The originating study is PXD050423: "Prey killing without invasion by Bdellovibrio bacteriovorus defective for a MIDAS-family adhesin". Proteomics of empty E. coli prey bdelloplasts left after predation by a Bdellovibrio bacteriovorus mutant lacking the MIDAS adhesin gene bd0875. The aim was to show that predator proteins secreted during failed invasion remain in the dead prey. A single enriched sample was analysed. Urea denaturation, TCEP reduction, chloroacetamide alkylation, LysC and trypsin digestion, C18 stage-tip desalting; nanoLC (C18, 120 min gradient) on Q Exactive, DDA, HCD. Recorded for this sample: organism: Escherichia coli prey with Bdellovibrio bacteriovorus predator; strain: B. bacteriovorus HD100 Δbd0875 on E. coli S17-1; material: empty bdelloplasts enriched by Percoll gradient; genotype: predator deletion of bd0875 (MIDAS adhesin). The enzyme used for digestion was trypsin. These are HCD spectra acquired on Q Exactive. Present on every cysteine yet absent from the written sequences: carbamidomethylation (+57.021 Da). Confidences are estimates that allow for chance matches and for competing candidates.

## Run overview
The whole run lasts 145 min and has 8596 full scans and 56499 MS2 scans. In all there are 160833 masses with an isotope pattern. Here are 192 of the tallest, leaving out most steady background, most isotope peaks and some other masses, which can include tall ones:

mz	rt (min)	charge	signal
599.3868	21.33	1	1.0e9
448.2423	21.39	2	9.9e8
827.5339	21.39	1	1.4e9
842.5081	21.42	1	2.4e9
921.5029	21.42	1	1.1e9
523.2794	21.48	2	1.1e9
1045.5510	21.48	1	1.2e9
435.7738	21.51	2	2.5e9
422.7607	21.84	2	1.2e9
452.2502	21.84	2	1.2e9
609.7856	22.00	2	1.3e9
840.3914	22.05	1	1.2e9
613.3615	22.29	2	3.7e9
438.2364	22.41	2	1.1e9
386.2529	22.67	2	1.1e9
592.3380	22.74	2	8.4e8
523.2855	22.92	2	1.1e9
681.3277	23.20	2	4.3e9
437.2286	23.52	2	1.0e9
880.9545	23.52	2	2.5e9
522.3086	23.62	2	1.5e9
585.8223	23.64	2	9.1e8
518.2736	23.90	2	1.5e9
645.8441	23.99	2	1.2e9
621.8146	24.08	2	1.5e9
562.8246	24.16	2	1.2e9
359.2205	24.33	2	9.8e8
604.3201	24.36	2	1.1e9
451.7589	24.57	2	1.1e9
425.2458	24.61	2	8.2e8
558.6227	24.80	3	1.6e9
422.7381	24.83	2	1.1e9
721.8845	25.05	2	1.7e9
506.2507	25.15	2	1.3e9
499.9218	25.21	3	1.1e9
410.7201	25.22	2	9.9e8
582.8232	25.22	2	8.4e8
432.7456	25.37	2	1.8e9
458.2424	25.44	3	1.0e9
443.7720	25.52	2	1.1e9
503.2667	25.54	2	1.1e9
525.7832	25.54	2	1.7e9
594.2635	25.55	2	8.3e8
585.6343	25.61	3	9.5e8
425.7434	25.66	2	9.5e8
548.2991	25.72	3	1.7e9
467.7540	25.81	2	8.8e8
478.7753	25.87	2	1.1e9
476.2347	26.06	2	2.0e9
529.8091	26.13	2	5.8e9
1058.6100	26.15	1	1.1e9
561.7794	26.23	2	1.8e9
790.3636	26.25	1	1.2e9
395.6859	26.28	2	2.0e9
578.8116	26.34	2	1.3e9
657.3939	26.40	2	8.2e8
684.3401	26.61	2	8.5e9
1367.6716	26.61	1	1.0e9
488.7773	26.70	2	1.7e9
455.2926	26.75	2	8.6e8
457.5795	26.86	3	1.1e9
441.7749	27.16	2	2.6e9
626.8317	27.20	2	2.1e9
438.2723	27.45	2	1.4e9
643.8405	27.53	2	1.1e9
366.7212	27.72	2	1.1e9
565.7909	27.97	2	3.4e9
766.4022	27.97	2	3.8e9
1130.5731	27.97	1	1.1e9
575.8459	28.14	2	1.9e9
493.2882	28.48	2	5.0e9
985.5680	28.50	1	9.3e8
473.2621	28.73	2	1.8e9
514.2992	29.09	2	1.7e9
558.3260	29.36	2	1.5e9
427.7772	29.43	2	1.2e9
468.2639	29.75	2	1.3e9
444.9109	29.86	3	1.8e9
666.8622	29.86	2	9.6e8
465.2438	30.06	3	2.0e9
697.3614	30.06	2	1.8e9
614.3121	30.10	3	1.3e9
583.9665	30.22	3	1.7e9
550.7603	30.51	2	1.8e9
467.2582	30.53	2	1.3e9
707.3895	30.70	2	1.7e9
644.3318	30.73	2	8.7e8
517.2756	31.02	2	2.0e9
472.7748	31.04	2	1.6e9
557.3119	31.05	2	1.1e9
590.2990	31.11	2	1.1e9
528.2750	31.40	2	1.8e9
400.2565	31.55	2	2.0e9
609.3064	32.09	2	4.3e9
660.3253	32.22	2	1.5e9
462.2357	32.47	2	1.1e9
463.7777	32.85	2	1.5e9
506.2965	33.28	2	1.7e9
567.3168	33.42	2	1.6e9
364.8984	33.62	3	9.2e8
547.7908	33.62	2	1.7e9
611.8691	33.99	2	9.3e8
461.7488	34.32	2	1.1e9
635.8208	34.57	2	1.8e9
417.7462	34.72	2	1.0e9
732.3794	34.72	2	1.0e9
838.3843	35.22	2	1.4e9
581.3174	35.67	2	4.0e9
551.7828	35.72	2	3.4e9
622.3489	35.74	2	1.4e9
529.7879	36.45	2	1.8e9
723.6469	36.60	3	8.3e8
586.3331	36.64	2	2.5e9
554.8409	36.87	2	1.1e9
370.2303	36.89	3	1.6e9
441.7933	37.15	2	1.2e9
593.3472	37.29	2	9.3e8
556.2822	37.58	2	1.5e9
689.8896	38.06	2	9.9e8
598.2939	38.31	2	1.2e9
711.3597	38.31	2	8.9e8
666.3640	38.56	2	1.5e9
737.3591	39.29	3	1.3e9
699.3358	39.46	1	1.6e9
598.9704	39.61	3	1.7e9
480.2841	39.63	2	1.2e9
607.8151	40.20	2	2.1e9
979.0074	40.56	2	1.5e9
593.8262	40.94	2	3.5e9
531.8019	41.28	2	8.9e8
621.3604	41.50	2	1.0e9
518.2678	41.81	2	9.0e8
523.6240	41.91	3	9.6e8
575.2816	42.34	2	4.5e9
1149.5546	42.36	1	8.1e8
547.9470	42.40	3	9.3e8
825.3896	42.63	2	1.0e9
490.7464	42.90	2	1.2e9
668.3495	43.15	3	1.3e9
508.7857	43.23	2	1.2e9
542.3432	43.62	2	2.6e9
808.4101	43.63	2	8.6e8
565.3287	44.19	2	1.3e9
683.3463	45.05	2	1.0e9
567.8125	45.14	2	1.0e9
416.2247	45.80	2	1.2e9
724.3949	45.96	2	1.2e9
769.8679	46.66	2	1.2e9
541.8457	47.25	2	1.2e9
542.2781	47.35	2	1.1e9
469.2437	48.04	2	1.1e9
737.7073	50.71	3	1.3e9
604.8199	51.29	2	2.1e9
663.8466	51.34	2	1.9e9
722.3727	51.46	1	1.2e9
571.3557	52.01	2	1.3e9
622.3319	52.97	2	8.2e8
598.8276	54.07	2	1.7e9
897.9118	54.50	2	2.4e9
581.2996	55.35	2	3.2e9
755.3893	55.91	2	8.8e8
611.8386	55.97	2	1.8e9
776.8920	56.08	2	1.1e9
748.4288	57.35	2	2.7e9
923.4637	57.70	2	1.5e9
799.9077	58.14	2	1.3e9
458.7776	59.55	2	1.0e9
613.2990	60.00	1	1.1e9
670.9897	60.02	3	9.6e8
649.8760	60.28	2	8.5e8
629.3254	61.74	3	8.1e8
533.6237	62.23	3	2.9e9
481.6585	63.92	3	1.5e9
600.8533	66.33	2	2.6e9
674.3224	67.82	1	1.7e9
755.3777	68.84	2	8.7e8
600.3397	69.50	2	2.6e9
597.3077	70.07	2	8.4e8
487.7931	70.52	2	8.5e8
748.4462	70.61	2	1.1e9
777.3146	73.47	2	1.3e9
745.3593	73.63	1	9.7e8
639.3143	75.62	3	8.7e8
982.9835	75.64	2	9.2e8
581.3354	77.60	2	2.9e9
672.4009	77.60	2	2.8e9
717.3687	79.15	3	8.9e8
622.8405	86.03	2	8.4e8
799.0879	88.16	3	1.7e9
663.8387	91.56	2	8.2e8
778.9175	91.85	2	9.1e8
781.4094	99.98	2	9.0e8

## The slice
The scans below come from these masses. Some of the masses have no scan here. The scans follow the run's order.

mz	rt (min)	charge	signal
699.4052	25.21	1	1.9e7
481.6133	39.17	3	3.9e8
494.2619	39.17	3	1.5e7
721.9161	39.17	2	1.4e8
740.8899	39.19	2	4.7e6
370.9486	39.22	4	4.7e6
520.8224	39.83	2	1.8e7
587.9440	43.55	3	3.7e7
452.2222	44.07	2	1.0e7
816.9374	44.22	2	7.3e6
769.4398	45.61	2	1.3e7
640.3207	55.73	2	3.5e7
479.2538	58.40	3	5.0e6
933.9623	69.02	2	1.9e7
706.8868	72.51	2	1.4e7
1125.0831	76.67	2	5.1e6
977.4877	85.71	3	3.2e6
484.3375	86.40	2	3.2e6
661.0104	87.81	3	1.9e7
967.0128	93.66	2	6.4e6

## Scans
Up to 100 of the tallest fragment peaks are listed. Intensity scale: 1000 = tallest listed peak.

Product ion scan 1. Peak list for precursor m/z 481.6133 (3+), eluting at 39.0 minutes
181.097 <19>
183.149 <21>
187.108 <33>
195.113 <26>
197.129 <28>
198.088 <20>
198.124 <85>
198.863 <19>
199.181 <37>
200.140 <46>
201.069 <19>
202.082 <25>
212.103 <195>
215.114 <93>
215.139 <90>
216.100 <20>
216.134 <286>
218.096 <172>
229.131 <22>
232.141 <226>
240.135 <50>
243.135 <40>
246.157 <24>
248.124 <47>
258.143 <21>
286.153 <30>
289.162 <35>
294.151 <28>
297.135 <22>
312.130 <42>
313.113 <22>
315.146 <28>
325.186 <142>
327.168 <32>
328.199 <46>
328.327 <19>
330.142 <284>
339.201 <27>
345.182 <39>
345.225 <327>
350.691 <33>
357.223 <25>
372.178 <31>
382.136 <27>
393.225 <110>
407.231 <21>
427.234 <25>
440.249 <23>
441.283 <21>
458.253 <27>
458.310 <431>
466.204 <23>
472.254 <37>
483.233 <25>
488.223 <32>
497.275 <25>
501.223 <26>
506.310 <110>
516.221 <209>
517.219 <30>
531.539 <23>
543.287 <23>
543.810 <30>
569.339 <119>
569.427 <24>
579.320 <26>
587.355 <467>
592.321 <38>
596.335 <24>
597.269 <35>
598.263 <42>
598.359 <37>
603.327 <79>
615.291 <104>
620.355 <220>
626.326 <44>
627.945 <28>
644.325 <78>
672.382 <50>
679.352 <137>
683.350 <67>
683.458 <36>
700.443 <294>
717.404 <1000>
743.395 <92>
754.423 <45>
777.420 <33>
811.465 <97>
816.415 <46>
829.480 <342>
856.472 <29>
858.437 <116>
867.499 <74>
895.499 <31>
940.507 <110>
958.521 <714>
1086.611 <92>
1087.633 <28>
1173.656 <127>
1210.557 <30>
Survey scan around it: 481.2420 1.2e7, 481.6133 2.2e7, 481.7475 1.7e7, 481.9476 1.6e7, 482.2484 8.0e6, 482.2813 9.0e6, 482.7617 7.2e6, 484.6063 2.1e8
Proposed peptides:
1. VGLSKEEIELLGR | 99%
Peak identities: 958.521 = y_8, 587.355 = y_5, 458.310 = y_4, 829.480 = y_7, 345.225 = y_3, 700.443 = y_6, 216.134 = internal-SK, 232.141 = y_2, 1173.656 = y_10, 569.339 = y_5-H2O, 940.507 = y_8-H2O, 811.465 = y_7-H2O, 215.114 = y_2-NH3, 1086.611 = y_9, 743.395 = b_7, 215.139 = internal-EI-CO, 198.124 = internal-SK-H2O, 672.382 = y_12++, 240.135 = internal-KE-H2O, 328.199 = y_3-NH3, 243.135 = internal-EI, 372.178 = internal-EEI, 543.810 = y_9++, 856.472 = b_8, 339.201 = b_4-H2O, 501.223 = internal-EEIE, 596.335 = b_6-H2O, 441.283 = y_4-NH3, 258.143 = internal-KE

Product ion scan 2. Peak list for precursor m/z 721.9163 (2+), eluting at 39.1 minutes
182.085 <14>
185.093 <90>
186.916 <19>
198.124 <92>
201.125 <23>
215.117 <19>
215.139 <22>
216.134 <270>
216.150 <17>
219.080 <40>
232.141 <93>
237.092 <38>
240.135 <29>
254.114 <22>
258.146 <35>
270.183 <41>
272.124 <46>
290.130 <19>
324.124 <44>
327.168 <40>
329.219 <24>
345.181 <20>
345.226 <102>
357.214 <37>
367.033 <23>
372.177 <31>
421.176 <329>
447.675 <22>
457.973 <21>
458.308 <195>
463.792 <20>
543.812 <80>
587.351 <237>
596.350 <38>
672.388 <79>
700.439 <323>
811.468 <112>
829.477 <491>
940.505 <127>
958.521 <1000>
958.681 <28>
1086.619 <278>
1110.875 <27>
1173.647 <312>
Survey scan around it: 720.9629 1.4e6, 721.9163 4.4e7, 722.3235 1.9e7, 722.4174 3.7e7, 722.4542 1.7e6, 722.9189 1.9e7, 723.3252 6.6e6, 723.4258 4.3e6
Same neutral mass as scan 1, at another charge and at about the same time. The peaks in common include scan 1's y_5, y_6, y_7, y_8, y_9, y_9++, y_10 and y_12++.
Proposed peptides:
1. VGLSKEEIELLGR | 99%
Peak identities: 958.521 = y_8, 829.477 = y_7, 700.439 = y_6, 1173.647 = y_10, 1086.619 = y_9, 216.134 = internal-SK, 587.351 = y_5, 458.308 = y_4, 940.505 = y_8-H2O, 811.468 = y_7-H2O, 345.226 = y_3, 232.141 = y_2, 198.124 = internal-SK-H2O, 543.812 = y_9++, 672.388 = y_12++, 270.183 = b_3, 357.214 = b_4, 258.146 = internal-KE, 372.177 = internal-EEI, 240.135 = internal-KE-H2O, 329.219 = a_4, 201.125 = internal-LS, 215.117 = y_2-NH3

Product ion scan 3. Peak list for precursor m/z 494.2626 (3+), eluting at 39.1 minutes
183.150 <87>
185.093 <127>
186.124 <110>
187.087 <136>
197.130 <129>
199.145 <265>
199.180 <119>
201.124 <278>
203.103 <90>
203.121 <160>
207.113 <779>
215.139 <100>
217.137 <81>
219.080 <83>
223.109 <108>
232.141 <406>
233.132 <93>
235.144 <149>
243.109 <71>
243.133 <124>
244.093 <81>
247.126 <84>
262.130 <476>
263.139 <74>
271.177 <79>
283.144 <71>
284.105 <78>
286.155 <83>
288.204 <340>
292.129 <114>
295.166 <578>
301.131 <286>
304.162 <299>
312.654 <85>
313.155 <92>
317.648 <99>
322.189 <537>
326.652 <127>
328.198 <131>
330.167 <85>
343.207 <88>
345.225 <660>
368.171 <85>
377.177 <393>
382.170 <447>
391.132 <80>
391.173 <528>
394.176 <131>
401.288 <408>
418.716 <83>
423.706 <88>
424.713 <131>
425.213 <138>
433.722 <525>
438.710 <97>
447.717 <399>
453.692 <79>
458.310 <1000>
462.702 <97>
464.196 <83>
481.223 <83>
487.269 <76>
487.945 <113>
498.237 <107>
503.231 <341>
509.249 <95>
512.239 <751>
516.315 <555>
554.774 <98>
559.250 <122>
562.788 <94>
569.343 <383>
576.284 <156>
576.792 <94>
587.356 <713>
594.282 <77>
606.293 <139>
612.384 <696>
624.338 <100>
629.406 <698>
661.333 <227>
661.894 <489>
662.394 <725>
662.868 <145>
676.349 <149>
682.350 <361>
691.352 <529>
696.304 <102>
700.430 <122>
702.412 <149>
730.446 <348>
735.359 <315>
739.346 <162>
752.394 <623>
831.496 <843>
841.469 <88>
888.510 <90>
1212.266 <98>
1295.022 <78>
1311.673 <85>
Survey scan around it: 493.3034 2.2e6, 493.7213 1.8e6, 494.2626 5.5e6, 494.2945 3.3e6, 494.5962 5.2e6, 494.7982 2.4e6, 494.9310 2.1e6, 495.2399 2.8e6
Against scan 1, the neutral mass is about 37.95 Da heavier. The peaks in common include that scan's y_2, y_3, y_4, y_5 and y_6. Moved by the same mass, divided by the ion's charge: scan 1's y_9++ to 562.788, y_12++ to 691.352.
Proposed peptides:
1. VGLSKEEIELLGR + a calcium ion in place of two protons (+37.947 Da) (site open) | 90%
Peak identities: 458.310 = y_4, 512.239 = b_9++, 587.356 = y_5, 345.225 = y_3, 691.352 = y_12++, 391.173 = b_7++, 382.170 = b_7-H2O++, 232.141 = y_2, 447.717 = b_8++, 569.343 = y_5-H2O, 682.350 = y_12-H2O++, 503.231 = b_9-H2O++, 606.293 = y_10++, 328.198 = y_3-NH3, 326.652 = b_6++, 700.430 = y_6, 317.648 = b_6-H2O++, 438.710 = b_8-H2O++, 562.788 = y_9++

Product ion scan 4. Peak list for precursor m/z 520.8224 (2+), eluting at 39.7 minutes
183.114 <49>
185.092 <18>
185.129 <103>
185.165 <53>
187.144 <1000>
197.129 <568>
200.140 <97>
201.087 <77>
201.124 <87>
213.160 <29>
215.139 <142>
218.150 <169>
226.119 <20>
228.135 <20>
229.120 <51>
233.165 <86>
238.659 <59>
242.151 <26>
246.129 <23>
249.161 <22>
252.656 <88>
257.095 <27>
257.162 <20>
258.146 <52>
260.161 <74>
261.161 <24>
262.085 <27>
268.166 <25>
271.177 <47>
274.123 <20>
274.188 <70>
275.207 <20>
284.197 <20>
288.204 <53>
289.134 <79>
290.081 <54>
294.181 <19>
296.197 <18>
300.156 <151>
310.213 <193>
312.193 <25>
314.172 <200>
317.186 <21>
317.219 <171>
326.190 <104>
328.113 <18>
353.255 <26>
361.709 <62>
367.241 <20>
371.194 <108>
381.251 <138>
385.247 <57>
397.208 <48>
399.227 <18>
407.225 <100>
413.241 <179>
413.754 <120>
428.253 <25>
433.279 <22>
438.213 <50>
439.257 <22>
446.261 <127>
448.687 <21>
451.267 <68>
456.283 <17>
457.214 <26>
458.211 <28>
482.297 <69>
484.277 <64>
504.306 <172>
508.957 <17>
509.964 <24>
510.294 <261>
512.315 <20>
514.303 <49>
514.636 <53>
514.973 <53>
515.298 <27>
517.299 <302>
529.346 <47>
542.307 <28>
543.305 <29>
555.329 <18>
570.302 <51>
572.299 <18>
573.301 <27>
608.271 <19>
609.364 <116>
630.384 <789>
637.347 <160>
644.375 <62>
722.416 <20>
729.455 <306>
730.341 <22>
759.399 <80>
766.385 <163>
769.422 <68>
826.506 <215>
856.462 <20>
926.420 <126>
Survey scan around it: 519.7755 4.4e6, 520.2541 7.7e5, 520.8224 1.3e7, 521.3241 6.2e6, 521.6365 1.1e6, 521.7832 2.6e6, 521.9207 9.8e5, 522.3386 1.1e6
Proposed peptides:
1. TLPVIAEVAK | 99%
Peak identities: 187.144 = a_2, 630.384 = y_6, 197.129 = b_2-H2O, 729.455 = y_7, 517.299 = y_5, 510.294 = internal-PVIAE, 826.506 = y_8, 314.172 = internal-IAE, 310.213 = internal-LPV, 413.241 = internal-VIAE, 317.219 = y_3, 218.150 = y_2, 300.156 = internal-AEV, 215.139 = b_2, 381.251 = internal-PVIA, 446.261 = y_4, 413.754 = y_8++, 609.364 = internal-PVIAEV, 371.194 = internal-AEVA, 185.129 = internal-IA, 200.140 = y_2-H2O, 201.124 = y_2-NH3, 201.087 = internal-AE, 185.165 = internal-VI-CO, 229.120 = internal-EV, 213.160 = internal-VI, 428.253 = y_4-H2O, 312.193 = b_3, 284.197 = a_3, 294.181 = b_3-H2O

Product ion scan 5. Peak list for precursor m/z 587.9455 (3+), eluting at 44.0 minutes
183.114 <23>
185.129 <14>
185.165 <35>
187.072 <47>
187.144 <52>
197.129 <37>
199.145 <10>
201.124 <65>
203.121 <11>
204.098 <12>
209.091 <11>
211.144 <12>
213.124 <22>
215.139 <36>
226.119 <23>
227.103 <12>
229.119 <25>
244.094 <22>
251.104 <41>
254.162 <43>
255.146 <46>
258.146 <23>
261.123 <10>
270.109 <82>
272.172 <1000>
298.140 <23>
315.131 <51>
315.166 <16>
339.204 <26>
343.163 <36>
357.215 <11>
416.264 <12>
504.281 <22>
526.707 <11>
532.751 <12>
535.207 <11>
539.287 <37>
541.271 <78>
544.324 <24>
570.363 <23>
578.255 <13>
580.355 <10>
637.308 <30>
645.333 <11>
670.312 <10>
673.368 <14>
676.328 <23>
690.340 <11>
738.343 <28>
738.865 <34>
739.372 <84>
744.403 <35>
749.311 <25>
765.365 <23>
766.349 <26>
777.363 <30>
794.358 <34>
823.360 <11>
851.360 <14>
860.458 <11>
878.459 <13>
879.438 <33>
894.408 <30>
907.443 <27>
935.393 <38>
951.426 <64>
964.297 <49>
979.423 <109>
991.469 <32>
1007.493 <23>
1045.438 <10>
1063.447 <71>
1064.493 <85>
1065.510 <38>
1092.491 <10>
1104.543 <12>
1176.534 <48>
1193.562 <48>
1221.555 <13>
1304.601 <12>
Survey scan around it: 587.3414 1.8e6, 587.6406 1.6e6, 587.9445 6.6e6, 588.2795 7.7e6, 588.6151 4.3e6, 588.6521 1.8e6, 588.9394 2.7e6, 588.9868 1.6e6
Proposed peptides: unknown

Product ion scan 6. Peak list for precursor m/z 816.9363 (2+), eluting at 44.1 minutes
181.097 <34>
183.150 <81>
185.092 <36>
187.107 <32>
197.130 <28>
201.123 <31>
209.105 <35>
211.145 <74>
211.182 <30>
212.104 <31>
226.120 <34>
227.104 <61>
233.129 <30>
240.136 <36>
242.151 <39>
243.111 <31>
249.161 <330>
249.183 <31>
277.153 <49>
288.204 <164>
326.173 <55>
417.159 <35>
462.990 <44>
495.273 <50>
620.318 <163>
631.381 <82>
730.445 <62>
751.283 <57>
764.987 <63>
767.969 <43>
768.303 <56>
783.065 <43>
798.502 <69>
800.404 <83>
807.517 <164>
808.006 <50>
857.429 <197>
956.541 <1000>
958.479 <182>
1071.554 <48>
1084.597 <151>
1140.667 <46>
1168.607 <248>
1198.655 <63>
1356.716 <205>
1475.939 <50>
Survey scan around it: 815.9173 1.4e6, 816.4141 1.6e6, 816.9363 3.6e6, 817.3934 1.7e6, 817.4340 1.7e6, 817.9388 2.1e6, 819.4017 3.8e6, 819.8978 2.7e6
Proposed peptides:
1. YIGTNQPEVLTEIR | 99%
Peak identities: 956.541 = y_8, 249.161 = a_2, 1356.716 = y_12, 288.204 = y_2, 1084.597 = y_9, 631.381 = y_5, 1198.655 = y_10, 730.445 = y_6, 227.104 = internal-PE, 326.173 = internal-PEV, 277.153 = b_2, 226.120 = internal-QP, 243.111 = internal-NQ

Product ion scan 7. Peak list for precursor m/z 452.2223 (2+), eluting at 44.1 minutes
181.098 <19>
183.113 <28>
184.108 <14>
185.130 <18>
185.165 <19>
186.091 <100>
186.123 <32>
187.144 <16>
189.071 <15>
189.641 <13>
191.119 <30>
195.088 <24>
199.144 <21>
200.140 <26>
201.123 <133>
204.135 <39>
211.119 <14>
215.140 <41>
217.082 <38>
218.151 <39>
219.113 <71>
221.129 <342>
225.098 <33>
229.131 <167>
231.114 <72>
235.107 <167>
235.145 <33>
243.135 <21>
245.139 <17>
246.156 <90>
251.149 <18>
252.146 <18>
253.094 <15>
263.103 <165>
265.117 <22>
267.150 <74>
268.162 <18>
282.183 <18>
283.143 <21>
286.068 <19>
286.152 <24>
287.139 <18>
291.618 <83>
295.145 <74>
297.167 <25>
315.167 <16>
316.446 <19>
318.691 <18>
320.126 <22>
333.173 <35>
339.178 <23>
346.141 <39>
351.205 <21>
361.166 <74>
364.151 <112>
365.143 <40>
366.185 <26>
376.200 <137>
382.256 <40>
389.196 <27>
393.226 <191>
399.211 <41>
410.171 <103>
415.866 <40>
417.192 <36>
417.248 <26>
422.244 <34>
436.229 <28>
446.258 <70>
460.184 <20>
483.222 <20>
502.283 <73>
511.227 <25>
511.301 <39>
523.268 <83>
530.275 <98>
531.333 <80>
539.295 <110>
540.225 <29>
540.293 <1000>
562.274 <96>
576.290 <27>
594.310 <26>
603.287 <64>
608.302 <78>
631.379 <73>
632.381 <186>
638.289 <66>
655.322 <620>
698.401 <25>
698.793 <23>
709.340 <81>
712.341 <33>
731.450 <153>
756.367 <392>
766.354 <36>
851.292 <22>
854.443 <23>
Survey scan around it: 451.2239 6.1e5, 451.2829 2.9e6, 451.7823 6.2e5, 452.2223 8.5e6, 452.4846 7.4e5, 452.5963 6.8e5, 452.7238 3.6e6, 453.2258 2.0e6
Proposed peptides:
1. FTDFFAR | 99%
Peak identities: 540.293 = y_4, 655.322 = y_5, 756.367 = y_6, 221.129 = a_2, 393.226 = y_3, 229.131 = y_2-NH3, 235.107 = internal-DF-CO, 263.103 = internal-DF, 376.200 = y_3-NH3, 364.151 = b_3, 410.171 = internal-DFF, 246.156 = y_2, 523.268 = y_4-NH3, 295.145 = internal-FF, 267.150 = internal-FF-CO, 231.114 = b_2-H2O, 219.113 = internal-FA, 638.289 = y_5-NH3, 346.141 = b_3-H2O, 217.082 = internal-TD, 191.119 = internal-FA-CO, 366.185 = internal-FFA

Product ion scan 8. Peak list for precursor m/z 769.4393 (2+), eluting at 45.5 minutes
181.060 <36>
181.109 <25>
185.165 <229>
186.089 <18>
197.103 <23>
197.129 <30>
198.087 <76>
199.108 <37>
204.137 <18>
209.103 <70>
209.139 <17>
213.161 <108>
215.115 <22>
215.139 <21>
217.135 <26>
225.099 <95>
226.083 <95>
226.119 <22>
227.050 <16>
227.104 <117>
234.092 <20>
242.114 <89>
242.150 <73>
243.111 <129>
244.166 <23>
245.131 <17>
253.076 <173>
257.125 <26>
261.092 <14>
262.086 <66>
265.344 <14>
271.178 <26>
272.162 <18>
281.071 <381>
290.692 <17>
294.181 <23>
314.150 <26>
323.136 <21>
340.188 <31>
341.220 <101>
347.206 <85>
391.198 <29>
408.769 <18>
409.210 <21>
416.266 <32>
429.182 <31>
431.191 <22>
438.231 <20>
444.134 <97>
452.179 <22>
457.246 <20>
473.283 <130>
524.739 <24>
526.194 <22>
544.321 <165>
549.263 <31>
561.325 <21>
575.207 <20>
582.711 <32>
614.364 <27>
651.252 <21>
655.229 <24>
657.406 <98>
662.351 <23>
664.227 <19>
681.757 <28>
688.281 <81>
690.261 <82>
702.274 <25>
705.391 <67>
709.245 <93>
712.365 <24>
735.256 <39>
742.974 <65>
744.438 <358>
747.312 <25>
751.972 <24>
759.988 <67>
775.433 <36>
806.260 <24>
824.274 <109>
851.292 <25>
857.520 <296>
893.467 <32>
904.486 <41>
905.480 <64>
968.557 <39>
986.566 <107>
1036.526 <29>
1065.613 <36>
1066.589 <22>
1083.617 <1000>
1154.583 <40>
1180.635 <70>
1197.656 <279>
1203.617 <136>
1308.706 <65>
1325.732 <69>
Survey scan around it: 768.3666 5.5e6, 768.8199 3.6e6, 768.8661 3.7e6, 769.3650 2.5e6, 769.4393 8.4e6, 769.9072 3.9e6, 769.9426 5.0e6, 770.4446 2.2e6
Proposed peptides:
1. VIQNPELSLAGGAIR | 99%
Peak identities: 1083.617 = y_11, 744.438 = y_8, 857.520 = y_9, 1197.656 = y_12, 185.165 = a_2, 544.321 = y_6, 473.283 = y_5, 243.111 = internal-QN, 227.104 = internal-PE, 213.161 = b_2, 986.566 = y_10, 341.220 = b_3, 657.406 = y_7, 242.150 = internal-IQ, 1180.635 = y_12-NH3, 1325.732 = y_13, 1308.706 = y_13-NH3, 968.557 = y_10-H2O, 199.108 = internal-PE-CO, 416.266 = y_4, 340.188 = internal-PEL, 257.125 = internal-AGGA, 271.178 = y_2-NH3, 1066.589 = y_11-NH3, 215.115 = internal-QN-CO, 438.231 = b_4-NH3, 272.162 = internal-SLA, 186.089 = internal-AGG
Looks chimeric with: TCAPAMEIISDTAR (2+), giving 262.086 = b_2, 347.206 = y_3, 549.263 = y_5, 662.351 = y_6, 775.433 = y_7

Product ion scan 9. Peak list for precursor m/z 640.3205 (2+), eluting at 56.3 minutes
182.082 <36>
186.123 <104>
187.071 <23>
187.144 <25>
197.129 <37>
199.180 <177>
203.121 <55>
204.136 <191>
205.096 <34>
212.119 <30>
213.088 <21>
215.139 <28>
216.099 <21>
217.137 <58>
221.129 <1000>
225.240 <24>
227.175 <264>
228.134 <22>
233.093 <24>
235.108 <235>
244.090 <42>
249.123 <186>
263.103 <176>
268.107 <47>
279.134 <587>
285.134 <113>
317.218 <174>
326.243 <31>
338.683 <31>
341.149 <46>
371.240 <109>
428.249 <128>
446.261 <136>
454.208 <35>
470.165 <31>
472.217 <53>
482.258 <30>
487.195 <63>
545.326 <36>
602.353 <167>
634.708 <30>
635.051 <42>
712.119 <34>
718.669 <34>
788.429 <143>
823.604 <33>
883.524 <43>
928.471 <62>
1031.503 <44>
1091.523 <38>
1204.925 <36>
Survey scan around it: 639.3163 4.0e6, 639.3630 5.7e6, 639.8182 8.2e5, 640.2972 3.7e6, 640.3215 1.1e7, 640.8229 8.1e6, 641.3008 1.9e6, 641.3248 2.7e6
Proposed peptides:
1. TFDQWGVELGK | 99%
Peak identities: 221.129 = a_2, 235.108 = internal-FD-CO, 204.136 = y_2, 249.123 = b_2, 263.103 = internal-FD, 317.218 = y_3, 602.353 = y_6, 788.429 = y_7, 446.261 = y_4, 428.249 = y_4-H2O, 186.123 = y_2-H2O, 487.195 = internal-DQWG, 472.217 = internal-WGVE, 1031.503 = y_9, 244.090 = internal-DQ, 545.326 = y_5, 216.099 = internal-DQ-CO

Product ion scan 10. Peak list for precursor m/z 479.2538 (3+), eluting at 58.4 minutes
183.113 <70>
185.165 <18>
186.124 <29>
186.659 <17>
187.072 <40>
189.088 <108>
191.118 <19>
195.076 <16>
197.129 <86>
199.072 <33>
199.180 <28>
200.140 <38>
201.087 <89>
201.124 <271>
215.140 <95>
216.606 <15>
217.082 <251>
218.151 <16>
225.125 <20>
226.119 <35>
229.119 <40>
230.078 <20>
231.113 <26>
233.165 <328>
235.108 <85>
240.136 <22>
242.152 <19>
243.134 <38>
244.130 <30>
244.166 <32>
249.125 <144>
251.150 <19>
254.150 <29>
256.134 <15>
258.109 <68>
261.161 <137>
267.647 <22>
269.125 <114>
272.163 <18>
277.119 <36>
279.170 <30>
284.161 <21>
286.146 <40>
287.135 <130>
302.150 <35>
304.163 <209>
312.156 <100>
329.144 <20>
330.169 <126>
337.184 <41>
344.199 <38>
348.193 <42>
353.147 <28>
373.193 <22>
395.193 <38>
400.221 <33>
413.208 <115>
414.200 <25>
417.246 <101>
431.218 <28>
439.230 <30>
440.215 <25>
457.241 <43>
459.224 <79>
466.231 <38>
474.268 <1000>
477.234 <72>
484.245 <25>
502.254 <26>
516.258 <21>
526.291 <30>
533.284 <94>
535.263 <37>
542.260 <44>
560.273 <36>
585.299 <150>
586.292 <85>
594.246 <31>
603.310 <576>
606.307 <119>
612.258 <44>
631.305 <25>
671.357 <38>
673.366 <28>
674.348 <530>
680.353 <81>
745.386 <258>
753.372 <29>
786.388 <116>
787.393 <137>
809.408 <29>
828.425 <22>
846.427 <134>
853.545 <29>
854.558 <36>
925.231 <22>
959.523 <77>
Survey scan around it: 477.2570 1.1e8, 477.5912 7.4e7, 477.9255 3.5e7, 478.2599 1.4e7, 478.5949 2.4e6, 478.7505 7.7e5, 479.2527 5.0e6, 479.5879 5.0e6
Proposed peptides:
1. FLSELTAAEGLER | 99%
Peak identities: 474.268 = y_4, 603.310 = y_5, 674.348 = y_6, 233.165 = a_2, 201.124 = internal-LS, 745.386 = y_7, 217.082 = internal-SE, 304.163 = y_2, 585.299 = y_5-H2O, 261.161 = b_2, 846.427 = y_8, 287.135 = y_2-NH3, 330.169 = internal-LSE, 189.088 = internal-SE-CO, 417.246 = y_3, 312.156 = internal-LSE-H2O, 215.140 = internal-LT, 201.087 = internal-AE, 197.129 = internal-LT-H2O, 586.292 = y_5-NH3, 459.224 = b_4-H2O, 959.523 = y_9, 477.234 = b_4, 183.113 = internal-LS-H2O, 258.109 = internal-AEG, 457.241 = y_4-NH3, 348.193 = b_3, 187.072 = internal-EG, 286.146 = y_2-H2O, 243.134 = internal-EL, 226.119 = internal-TAA-H2O, 199.072 = internal-SE-H2O, 400.221 = y_3-NH3, 244.130 = internal-TAA, 673.366 = b_6-H2O, 431.218 = internal-SELT, 828.425 = y_8-H2O, 373.193 = y_7++, 225.125 = internal-EL-H2O, 329.144 = internal-AAEG

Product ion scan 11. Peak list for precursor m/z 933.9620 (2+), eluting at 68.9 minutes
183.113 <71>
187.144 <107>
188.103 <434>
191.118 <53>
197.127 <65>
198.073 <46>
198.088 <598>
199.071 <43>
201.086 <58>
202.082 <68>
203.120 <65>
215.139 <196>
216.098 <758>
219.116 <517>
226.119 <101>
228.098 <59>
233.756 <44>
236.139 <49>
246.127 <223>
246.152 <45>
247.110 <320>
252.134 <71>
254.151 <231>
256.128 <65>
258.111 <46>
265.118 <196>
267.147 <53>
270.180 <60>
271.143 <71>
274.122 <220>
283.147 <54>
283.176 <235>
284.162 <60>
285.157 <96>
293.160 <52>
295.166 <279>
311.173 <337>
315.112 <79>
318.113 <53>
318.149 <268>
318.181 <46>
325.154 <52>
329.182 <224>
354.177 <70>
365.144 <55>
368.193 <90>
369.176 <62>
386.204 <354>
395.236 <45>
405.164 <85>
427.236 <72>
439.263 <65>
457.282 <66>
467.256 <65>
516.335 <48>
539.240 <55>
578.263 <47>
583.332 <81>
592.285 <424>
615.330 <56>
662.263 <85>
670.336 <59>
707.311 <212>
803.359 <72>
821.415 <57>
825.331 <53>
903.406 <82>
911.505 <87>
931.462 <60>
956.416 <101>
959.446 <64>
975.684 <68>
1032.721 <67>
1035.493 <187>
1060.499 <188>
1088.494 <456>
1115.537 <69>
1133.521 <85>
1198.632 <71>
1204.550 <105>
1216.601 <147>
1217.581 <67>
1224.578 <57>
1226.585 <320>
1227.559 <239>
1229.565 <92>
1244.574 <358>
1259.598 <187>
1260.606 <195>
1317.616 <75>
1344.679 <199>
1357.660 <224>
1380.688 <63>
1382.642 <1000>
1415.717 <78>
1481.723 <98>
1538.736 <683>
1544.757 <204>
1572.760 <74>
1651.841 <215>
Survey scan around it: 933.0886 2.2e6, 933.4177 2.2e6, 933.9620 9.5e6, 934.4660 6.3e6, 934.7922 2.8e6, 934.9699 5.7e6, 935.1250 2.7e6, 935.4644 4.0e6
Proposed peptides:
1. NTIGVGVNRPGCFAEYL | 90%
Peak identities: 1382.642 = y_12, 216.098 = b_2, 1538.736 = y_14, 198.088 = b_2-H2O, 188.103 = a_2, 386.204 = b_4, 311.173 = b_3-H2O, 295.166 = y_2, 329.182 = b_3, 1651.841 = y_15, 1544.757 = a_15, 956.416 = y_8, 1481.723 = y_13, 368.193 = b_4-H2O, 911.505 = b_9, 662.263 = internal-PGCFAE, 315.112 = internal-PGC, 1572.760 = b_15, 467.256 = b_5-H2O, 369.176 = b_4-NH3, 270.180 = internal-IGV, 199.071 = b_2-NH3

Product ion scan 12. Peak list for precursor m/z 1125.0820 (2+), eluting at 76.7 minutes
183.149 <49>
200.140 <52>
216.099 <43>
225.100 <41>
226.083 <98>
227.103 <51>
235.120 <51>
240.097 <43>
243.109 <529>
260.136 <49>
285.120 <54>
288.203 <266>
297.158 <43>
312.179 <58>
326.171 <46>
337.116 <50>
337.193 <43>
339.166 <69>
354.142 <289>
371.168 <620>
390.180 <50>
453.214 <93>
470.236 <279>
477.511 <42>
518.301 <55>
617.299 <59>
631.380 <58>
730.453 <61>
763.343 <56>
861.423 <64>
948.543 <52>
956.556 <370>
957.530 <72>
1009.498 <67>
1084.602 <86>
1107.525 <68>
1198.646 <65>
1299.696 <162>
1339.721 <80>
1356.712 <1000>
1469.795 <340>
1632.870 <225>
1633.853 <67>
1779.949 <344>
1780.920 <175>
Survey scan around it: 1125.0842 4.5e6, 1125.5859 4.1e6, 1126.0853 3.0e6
Compared with scan 6, this peptide measures about 616.29 Da heavier. Recurring here: scan 6's y_2, y_5, y_6, y_8, y_9, y_10 and y_12.
Proposed peptides:
1. NQQVFYIGTNQPEVLTEIR | 99%
Peak identities: 1356.712 = y_12, 371.168 = b_3, 243.109 = b_2, 956.556 = y_8, 1779.949 = y_15, 1469.795 = y_13, 354.142 = b_3-NH3, 470.236 = b_4, 288.203 = y_2, 1632.870 = y_14, 1299.696 = y_11, 226.083 = b_2-NH3, 453.214 = b_4-NH3, 1084.602 = y_9, 1198.646 = y_10, 730.453 = y_6, 617.299 = b_5, 631.380 = y_5, 763.343 = b_6-NH3, 518.301 = y_4, 227.103 = internal-PE, 326.171 = internal-PEV, 216.099 = internal-TN, 225.100 = b_2-H2O

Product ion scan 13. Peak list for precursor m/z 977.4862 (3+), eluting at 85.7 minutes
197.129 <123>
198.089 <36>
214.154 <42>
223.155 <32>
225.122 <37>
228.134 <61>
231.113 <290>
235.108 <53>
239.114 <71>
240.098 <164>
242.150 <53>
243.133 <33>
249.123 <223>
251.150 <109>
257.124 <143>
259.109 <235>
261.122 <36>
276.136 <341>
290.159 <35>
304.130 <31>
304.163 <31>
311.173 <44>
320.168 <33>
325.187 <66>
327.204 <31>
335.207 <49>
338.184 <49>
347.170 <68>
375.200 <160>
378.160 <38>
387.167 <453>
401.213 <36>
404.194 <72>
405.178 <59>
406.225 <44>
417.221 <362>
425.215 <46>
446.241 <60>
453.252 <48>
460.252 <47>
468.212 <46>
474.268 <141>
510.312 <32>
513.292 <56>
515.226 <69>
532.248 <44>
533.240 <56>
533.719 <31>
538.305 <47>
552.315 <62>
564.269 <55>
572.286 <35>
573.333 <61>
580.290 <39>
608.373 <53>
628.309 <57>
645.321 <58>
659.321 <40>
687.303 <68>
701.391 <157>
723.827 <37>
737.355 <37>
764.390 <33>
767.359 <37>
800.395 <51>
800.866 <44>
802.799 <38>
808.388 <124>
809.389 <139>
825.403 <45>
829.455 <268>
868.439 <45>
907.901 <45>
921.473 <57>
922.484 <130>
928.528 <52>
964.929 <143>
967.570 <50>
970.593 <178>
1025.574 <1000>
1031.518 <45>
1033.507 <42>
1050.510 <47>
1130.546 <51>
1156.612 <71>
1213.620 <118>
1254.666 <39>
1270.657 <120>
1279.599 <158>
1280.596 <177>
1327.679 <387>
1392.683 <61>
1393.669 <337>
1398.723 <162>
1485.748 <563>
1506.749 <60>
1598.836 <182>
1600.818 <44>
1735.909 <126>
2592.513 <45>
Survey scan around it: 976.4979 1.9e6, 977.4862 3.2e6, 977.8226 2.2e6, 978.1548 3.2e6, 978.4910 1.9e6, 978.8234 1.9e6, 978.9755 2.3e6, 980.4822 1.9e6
Proposed peptides:
1. EFQQLDFSSLHLSAGGGMPVQQVVAER | 99%
Peak identities: 1025.574 = y_9, 1485.748 = y_15, 387.167 = b_3-H2O, 1327.679 = y_13, 276.136 = internal-FQ, 829.455 = y_7, 259.109 = b_2-H2O, 249.123 = a_2, 1598.836 = y_16, 1398.723 = y_14, 375.200 = y_3, 701.391 = y_6, 257.124 = internal-QQ, 474.268 = y_4, 1735.909 = y_17, 197.129 = internal-PV, 1270.657 = y_12, 251.150 = internal-LH, 404.194 = internal-FQQ, 1156.612 = y_10, 515.226 = b_4-H2O, 325.187 = internal-PVQ, 552.315 = internal-PVQQV, 1392.683 = y_26-NH3++, 228.134 = internal-VQ, 573.333 = y_5, 405.178 = b_3, 628.309 = b_5-H2O, 513.292 = y_9++, 533.240 = b_4, 235.108 = internal-FS, 242.150 = internal-QL, 928.528 = y_8, 338.184 = internal-SLH, 425.215 = internal-SSLH, 868.439 = y_17++, 406.225 = y_7-H2O++, 214.154 = internal-QL-CO, 223.155 = internal-LH-CO, 327.204 = internal-QVV, 304.163 = y_2

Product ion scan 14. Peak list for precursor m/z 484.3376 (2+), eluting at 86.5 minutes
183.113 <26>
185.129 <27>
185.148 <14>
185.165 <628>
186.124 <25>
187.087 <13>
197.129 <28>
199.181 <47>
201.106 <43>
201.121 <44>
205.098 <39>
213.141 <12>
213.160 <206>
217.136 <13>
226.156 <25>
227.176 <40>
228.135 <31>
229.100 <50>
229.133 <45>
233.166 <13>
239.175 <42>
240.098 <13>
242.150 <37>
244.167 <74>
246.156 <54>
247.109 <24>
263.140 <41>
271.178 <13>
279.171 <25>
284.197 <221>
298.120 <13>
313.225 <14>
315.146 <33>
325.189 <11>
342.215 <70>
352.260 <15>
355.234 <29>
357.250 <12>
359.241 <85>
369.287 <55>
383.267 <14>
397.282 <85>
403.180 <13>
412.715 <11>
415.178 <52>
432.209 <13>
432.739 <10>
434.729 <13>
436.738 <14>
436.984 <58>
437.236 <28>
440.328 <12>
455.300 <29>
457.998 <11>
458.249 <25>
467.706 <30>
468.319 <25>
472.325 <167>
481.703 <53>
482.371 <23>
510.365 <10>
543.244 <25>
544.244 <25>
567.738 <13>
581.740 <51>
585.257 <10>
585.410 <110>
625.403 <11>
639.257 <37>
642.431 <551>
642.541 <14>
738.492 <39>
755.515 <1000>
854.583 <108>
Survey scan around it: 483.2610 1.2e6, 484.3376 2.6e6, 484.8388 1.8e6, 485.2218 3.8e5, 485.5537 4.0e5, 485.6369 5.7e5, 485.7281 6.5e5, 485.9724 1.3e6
Proposed peptides:
1. LVLGLLLAR | 99%
Peak identities: 755.515 = y_7, 185.165 = a_2, 642.431 = y_6, 284.197 = internal-LGL, 213.160 = b_2, 472.325 = y_4, 585.410 = y_5, 854.583 = y_8, 397.282 = internal-LGLL, 359.241 = y_3, 342.215 = y_3-NH3, 246.156 = y_2, 199.181 = internal-LL-CO, 229.133 = y_2-NH3, 227.176 = internal-LL, 738.492 = y_7-NH3, 455.300 = y_4-NH3, 185.129 = internal-LA, 383.267 = b_4, 625.403 = y_6-NH3

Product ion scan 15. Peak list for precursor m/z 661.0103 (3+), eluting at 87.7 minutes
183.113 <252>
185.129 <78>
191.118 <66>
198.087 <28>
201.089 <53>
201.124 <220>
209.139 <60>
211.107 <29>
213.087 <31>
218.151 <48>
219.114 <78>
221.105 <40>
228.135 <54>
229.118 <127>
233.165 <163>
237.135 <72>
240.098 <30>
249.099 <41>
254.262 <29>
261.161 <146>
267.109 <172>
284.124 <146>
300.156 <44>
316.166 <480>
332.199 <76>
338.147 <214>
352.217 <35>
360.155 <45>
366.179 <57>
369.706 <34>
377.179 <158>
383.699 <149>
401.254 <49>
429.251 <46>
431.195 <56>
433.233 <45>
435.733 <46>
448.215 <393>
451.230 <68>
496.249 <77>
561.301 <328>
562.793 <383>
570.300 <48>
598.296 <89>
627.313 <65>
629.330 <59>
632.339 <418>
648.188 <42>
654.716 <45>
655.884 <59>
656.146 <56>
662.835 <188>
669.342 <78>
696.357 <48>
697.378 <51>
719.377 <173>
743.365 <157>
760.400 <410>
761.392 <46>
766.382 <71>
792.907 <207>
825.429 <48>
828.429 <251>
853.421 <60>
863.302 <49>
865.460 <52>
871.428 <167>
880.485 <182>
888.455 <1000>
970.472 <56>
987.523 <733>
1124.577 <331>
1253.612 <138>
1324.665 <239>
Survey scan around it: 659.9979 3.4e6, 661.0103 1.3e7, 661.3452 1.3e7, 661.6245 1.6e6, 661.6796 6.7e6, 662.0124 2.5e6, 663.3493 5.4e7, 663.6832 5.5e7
Proposed peptides:
1. LDPAFLAEHVQQALASDR | 99%
Peak identities: 888.455 = y_8, 987.523 = y_9, 316.166 = internal-PAF, 632.339 = y_6, 760.400 = y_7, 448.215 = y_4, 562.793 = y_10++, 1124.577 = y_10, 561.301 = y_5, 828.429 = y_15++, 1324.665 = y_12, 201.124 = a_2, 338.147 = internal-AEH, 792.907 = y_14++, 662.835 = y_12++, 719.377 = y_13++, 267.109 = internal-EH, 871.428 = y_8-NH3, 233.165 = internal-FL-CO, 377.179 = y_3, 743.365 = y_7-NH3, 261.161 = internal-FL, 284.124 = internal-DPA, 1253.612 = y_11, 229.118 = b_2, 219.114 = internal-AF, 185.129 = internal-LA, 332.199 = internal-AFL, 237.135 = internal-HV, 451.230 = internal-LAEH, 191.118 = internal-AF-CO, 627.313 = y_11++, 209.139 = internal-HV-CO, 629.330 = internal-PAFLAE, 366.179 = internal-EHV, 431.195 = y_4-NH3, 228.135 = internal-VQ, 201.089 = internal-AE, 435.733 = y_8-H2O++, 429.251 = internal-PAFL, 360.155 = y_3-NH3, 249.099 = internal-EH-H2O, 213.087 = internal-DP, 211.107 = b_2-H2O

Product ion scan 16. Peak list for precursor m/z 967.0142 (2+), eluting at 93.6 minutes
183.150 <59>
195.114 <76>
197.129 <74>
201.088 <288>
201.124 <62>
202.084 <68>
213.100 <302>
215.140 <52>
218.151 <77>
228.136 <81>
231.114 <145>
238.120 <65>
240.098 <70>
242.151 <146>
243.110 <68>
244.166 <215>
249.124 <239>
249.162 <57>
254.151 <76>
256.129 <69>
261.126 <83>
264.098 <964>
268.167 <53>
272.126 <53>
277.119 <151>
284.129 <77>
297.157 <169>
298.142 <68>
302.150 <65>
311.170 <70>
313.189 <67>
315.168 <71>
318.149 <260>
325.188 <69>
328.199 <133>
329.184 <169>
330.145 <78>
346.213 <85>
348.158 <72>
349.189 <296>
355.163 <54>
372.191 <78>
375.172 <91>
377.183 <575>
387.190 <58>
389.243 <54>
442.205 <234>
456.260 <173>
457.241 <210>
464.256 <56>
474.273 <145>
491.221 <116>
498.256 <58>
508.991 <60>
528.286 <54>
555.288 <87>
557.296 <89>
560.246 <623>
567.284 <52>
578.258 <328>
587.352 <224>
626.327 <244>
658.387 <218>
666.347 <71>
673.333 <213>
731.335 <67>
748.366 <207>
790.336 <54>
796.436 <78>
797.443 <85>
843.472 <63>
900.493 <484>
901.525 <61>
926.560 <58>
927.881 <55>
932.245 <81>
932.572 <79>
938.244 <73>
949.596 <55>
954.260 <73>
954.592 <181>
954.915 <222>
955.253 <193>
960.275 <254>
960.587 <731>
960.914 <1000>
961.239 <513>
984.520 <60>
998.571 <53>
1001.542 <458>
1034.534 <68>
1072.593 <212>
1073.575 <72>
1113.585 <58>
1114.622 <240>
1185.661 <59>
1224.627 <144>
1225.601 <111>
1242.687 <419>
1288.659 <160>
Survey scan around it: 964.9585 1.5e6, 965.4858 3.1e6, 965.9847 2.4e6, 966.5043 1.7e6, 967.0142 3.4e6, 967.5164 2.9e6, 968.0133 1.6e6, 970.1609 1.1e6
Proposed peptides:
1. [Carbamyl]-GYINSLGALTGGQALQQAK | 90%
Peak identities: 264.098 = b_2, 560.246 = b_5-H2O, 377.183 = b_3, 900.493 = y_9, 1001.542 = y_10, 1242.687 = y_13, 578.258 = b_5, 349.189 = a_3, 1114.622 = y_11, 587.352 = y_5, 658.387 = y_6, 673.333 = b_6-H2O, 457.241 = y_4-NH3, 748.366 = b_7, 456.260 = y_4-H2O, 329.184 = y_3-NH3, 297.157 = internal-INS-H2O, 242.151 = internal-LGA, 474.273 = y_4, 328.199 = y_3-H2O, 491.221 = b_4, 346.213 = y_3, 372.191 = internal-NSLG, 218.151 = y_2, 315.168 = internal-INS, 243.110 = internal-GGQ, 313.189 = internal-QAL, 731.335 = b_7-NH3, 843.472 = y_8, 201.124 = y_2-NH3, 984.520 = y_10-NH3, 1185.661 = y_12

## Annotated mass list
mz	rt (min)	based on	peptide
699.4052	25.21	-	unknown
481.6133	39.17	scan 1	VGLSKEEIELLGR
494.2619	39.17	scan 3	VGLSKEEIELLGR with a calcium ion in place of two protons (+37.947 Da); the site is not settled
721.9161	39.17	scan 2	VGLSKEEIELLGR
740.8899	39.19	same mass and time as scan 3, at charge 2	VGLSKEEIELLGR, carrying a calcium ion in place of two protons (+37.947 Da) at an undetermined site
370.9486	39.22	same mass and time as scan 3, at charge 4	VGLSKEEIELLGR with a calcium ion in place of two protons (+37.947 Da) (unlocalised)
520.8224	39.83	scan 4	TLPVIAEVAK
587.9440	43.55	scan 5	unknown
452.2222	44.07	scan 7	FTDFFAR
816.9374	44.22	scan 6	YIGTNQPEVLTEIR
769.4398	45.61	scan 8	VIQNPELSLAGGAIR
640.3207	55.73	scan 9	TFDQWGVELGK
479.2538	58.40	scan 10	FLSELTAAEGLER
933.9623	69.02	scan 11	NTIGVGVNRPGCFAEYL
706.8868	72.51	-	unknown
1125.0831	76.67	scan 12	NQQVFYIGTNQPEVLTEIR
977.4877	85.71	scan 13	EFQQLDFSSLHLSAGGGMPVQQVVAER
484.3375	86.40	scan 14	LVLGLLLAR
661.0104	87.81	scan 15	LDPAFLAEHVQQALASDR
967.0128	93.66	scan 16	[Carbamyl]-GYINSLGALTGGQALQQAK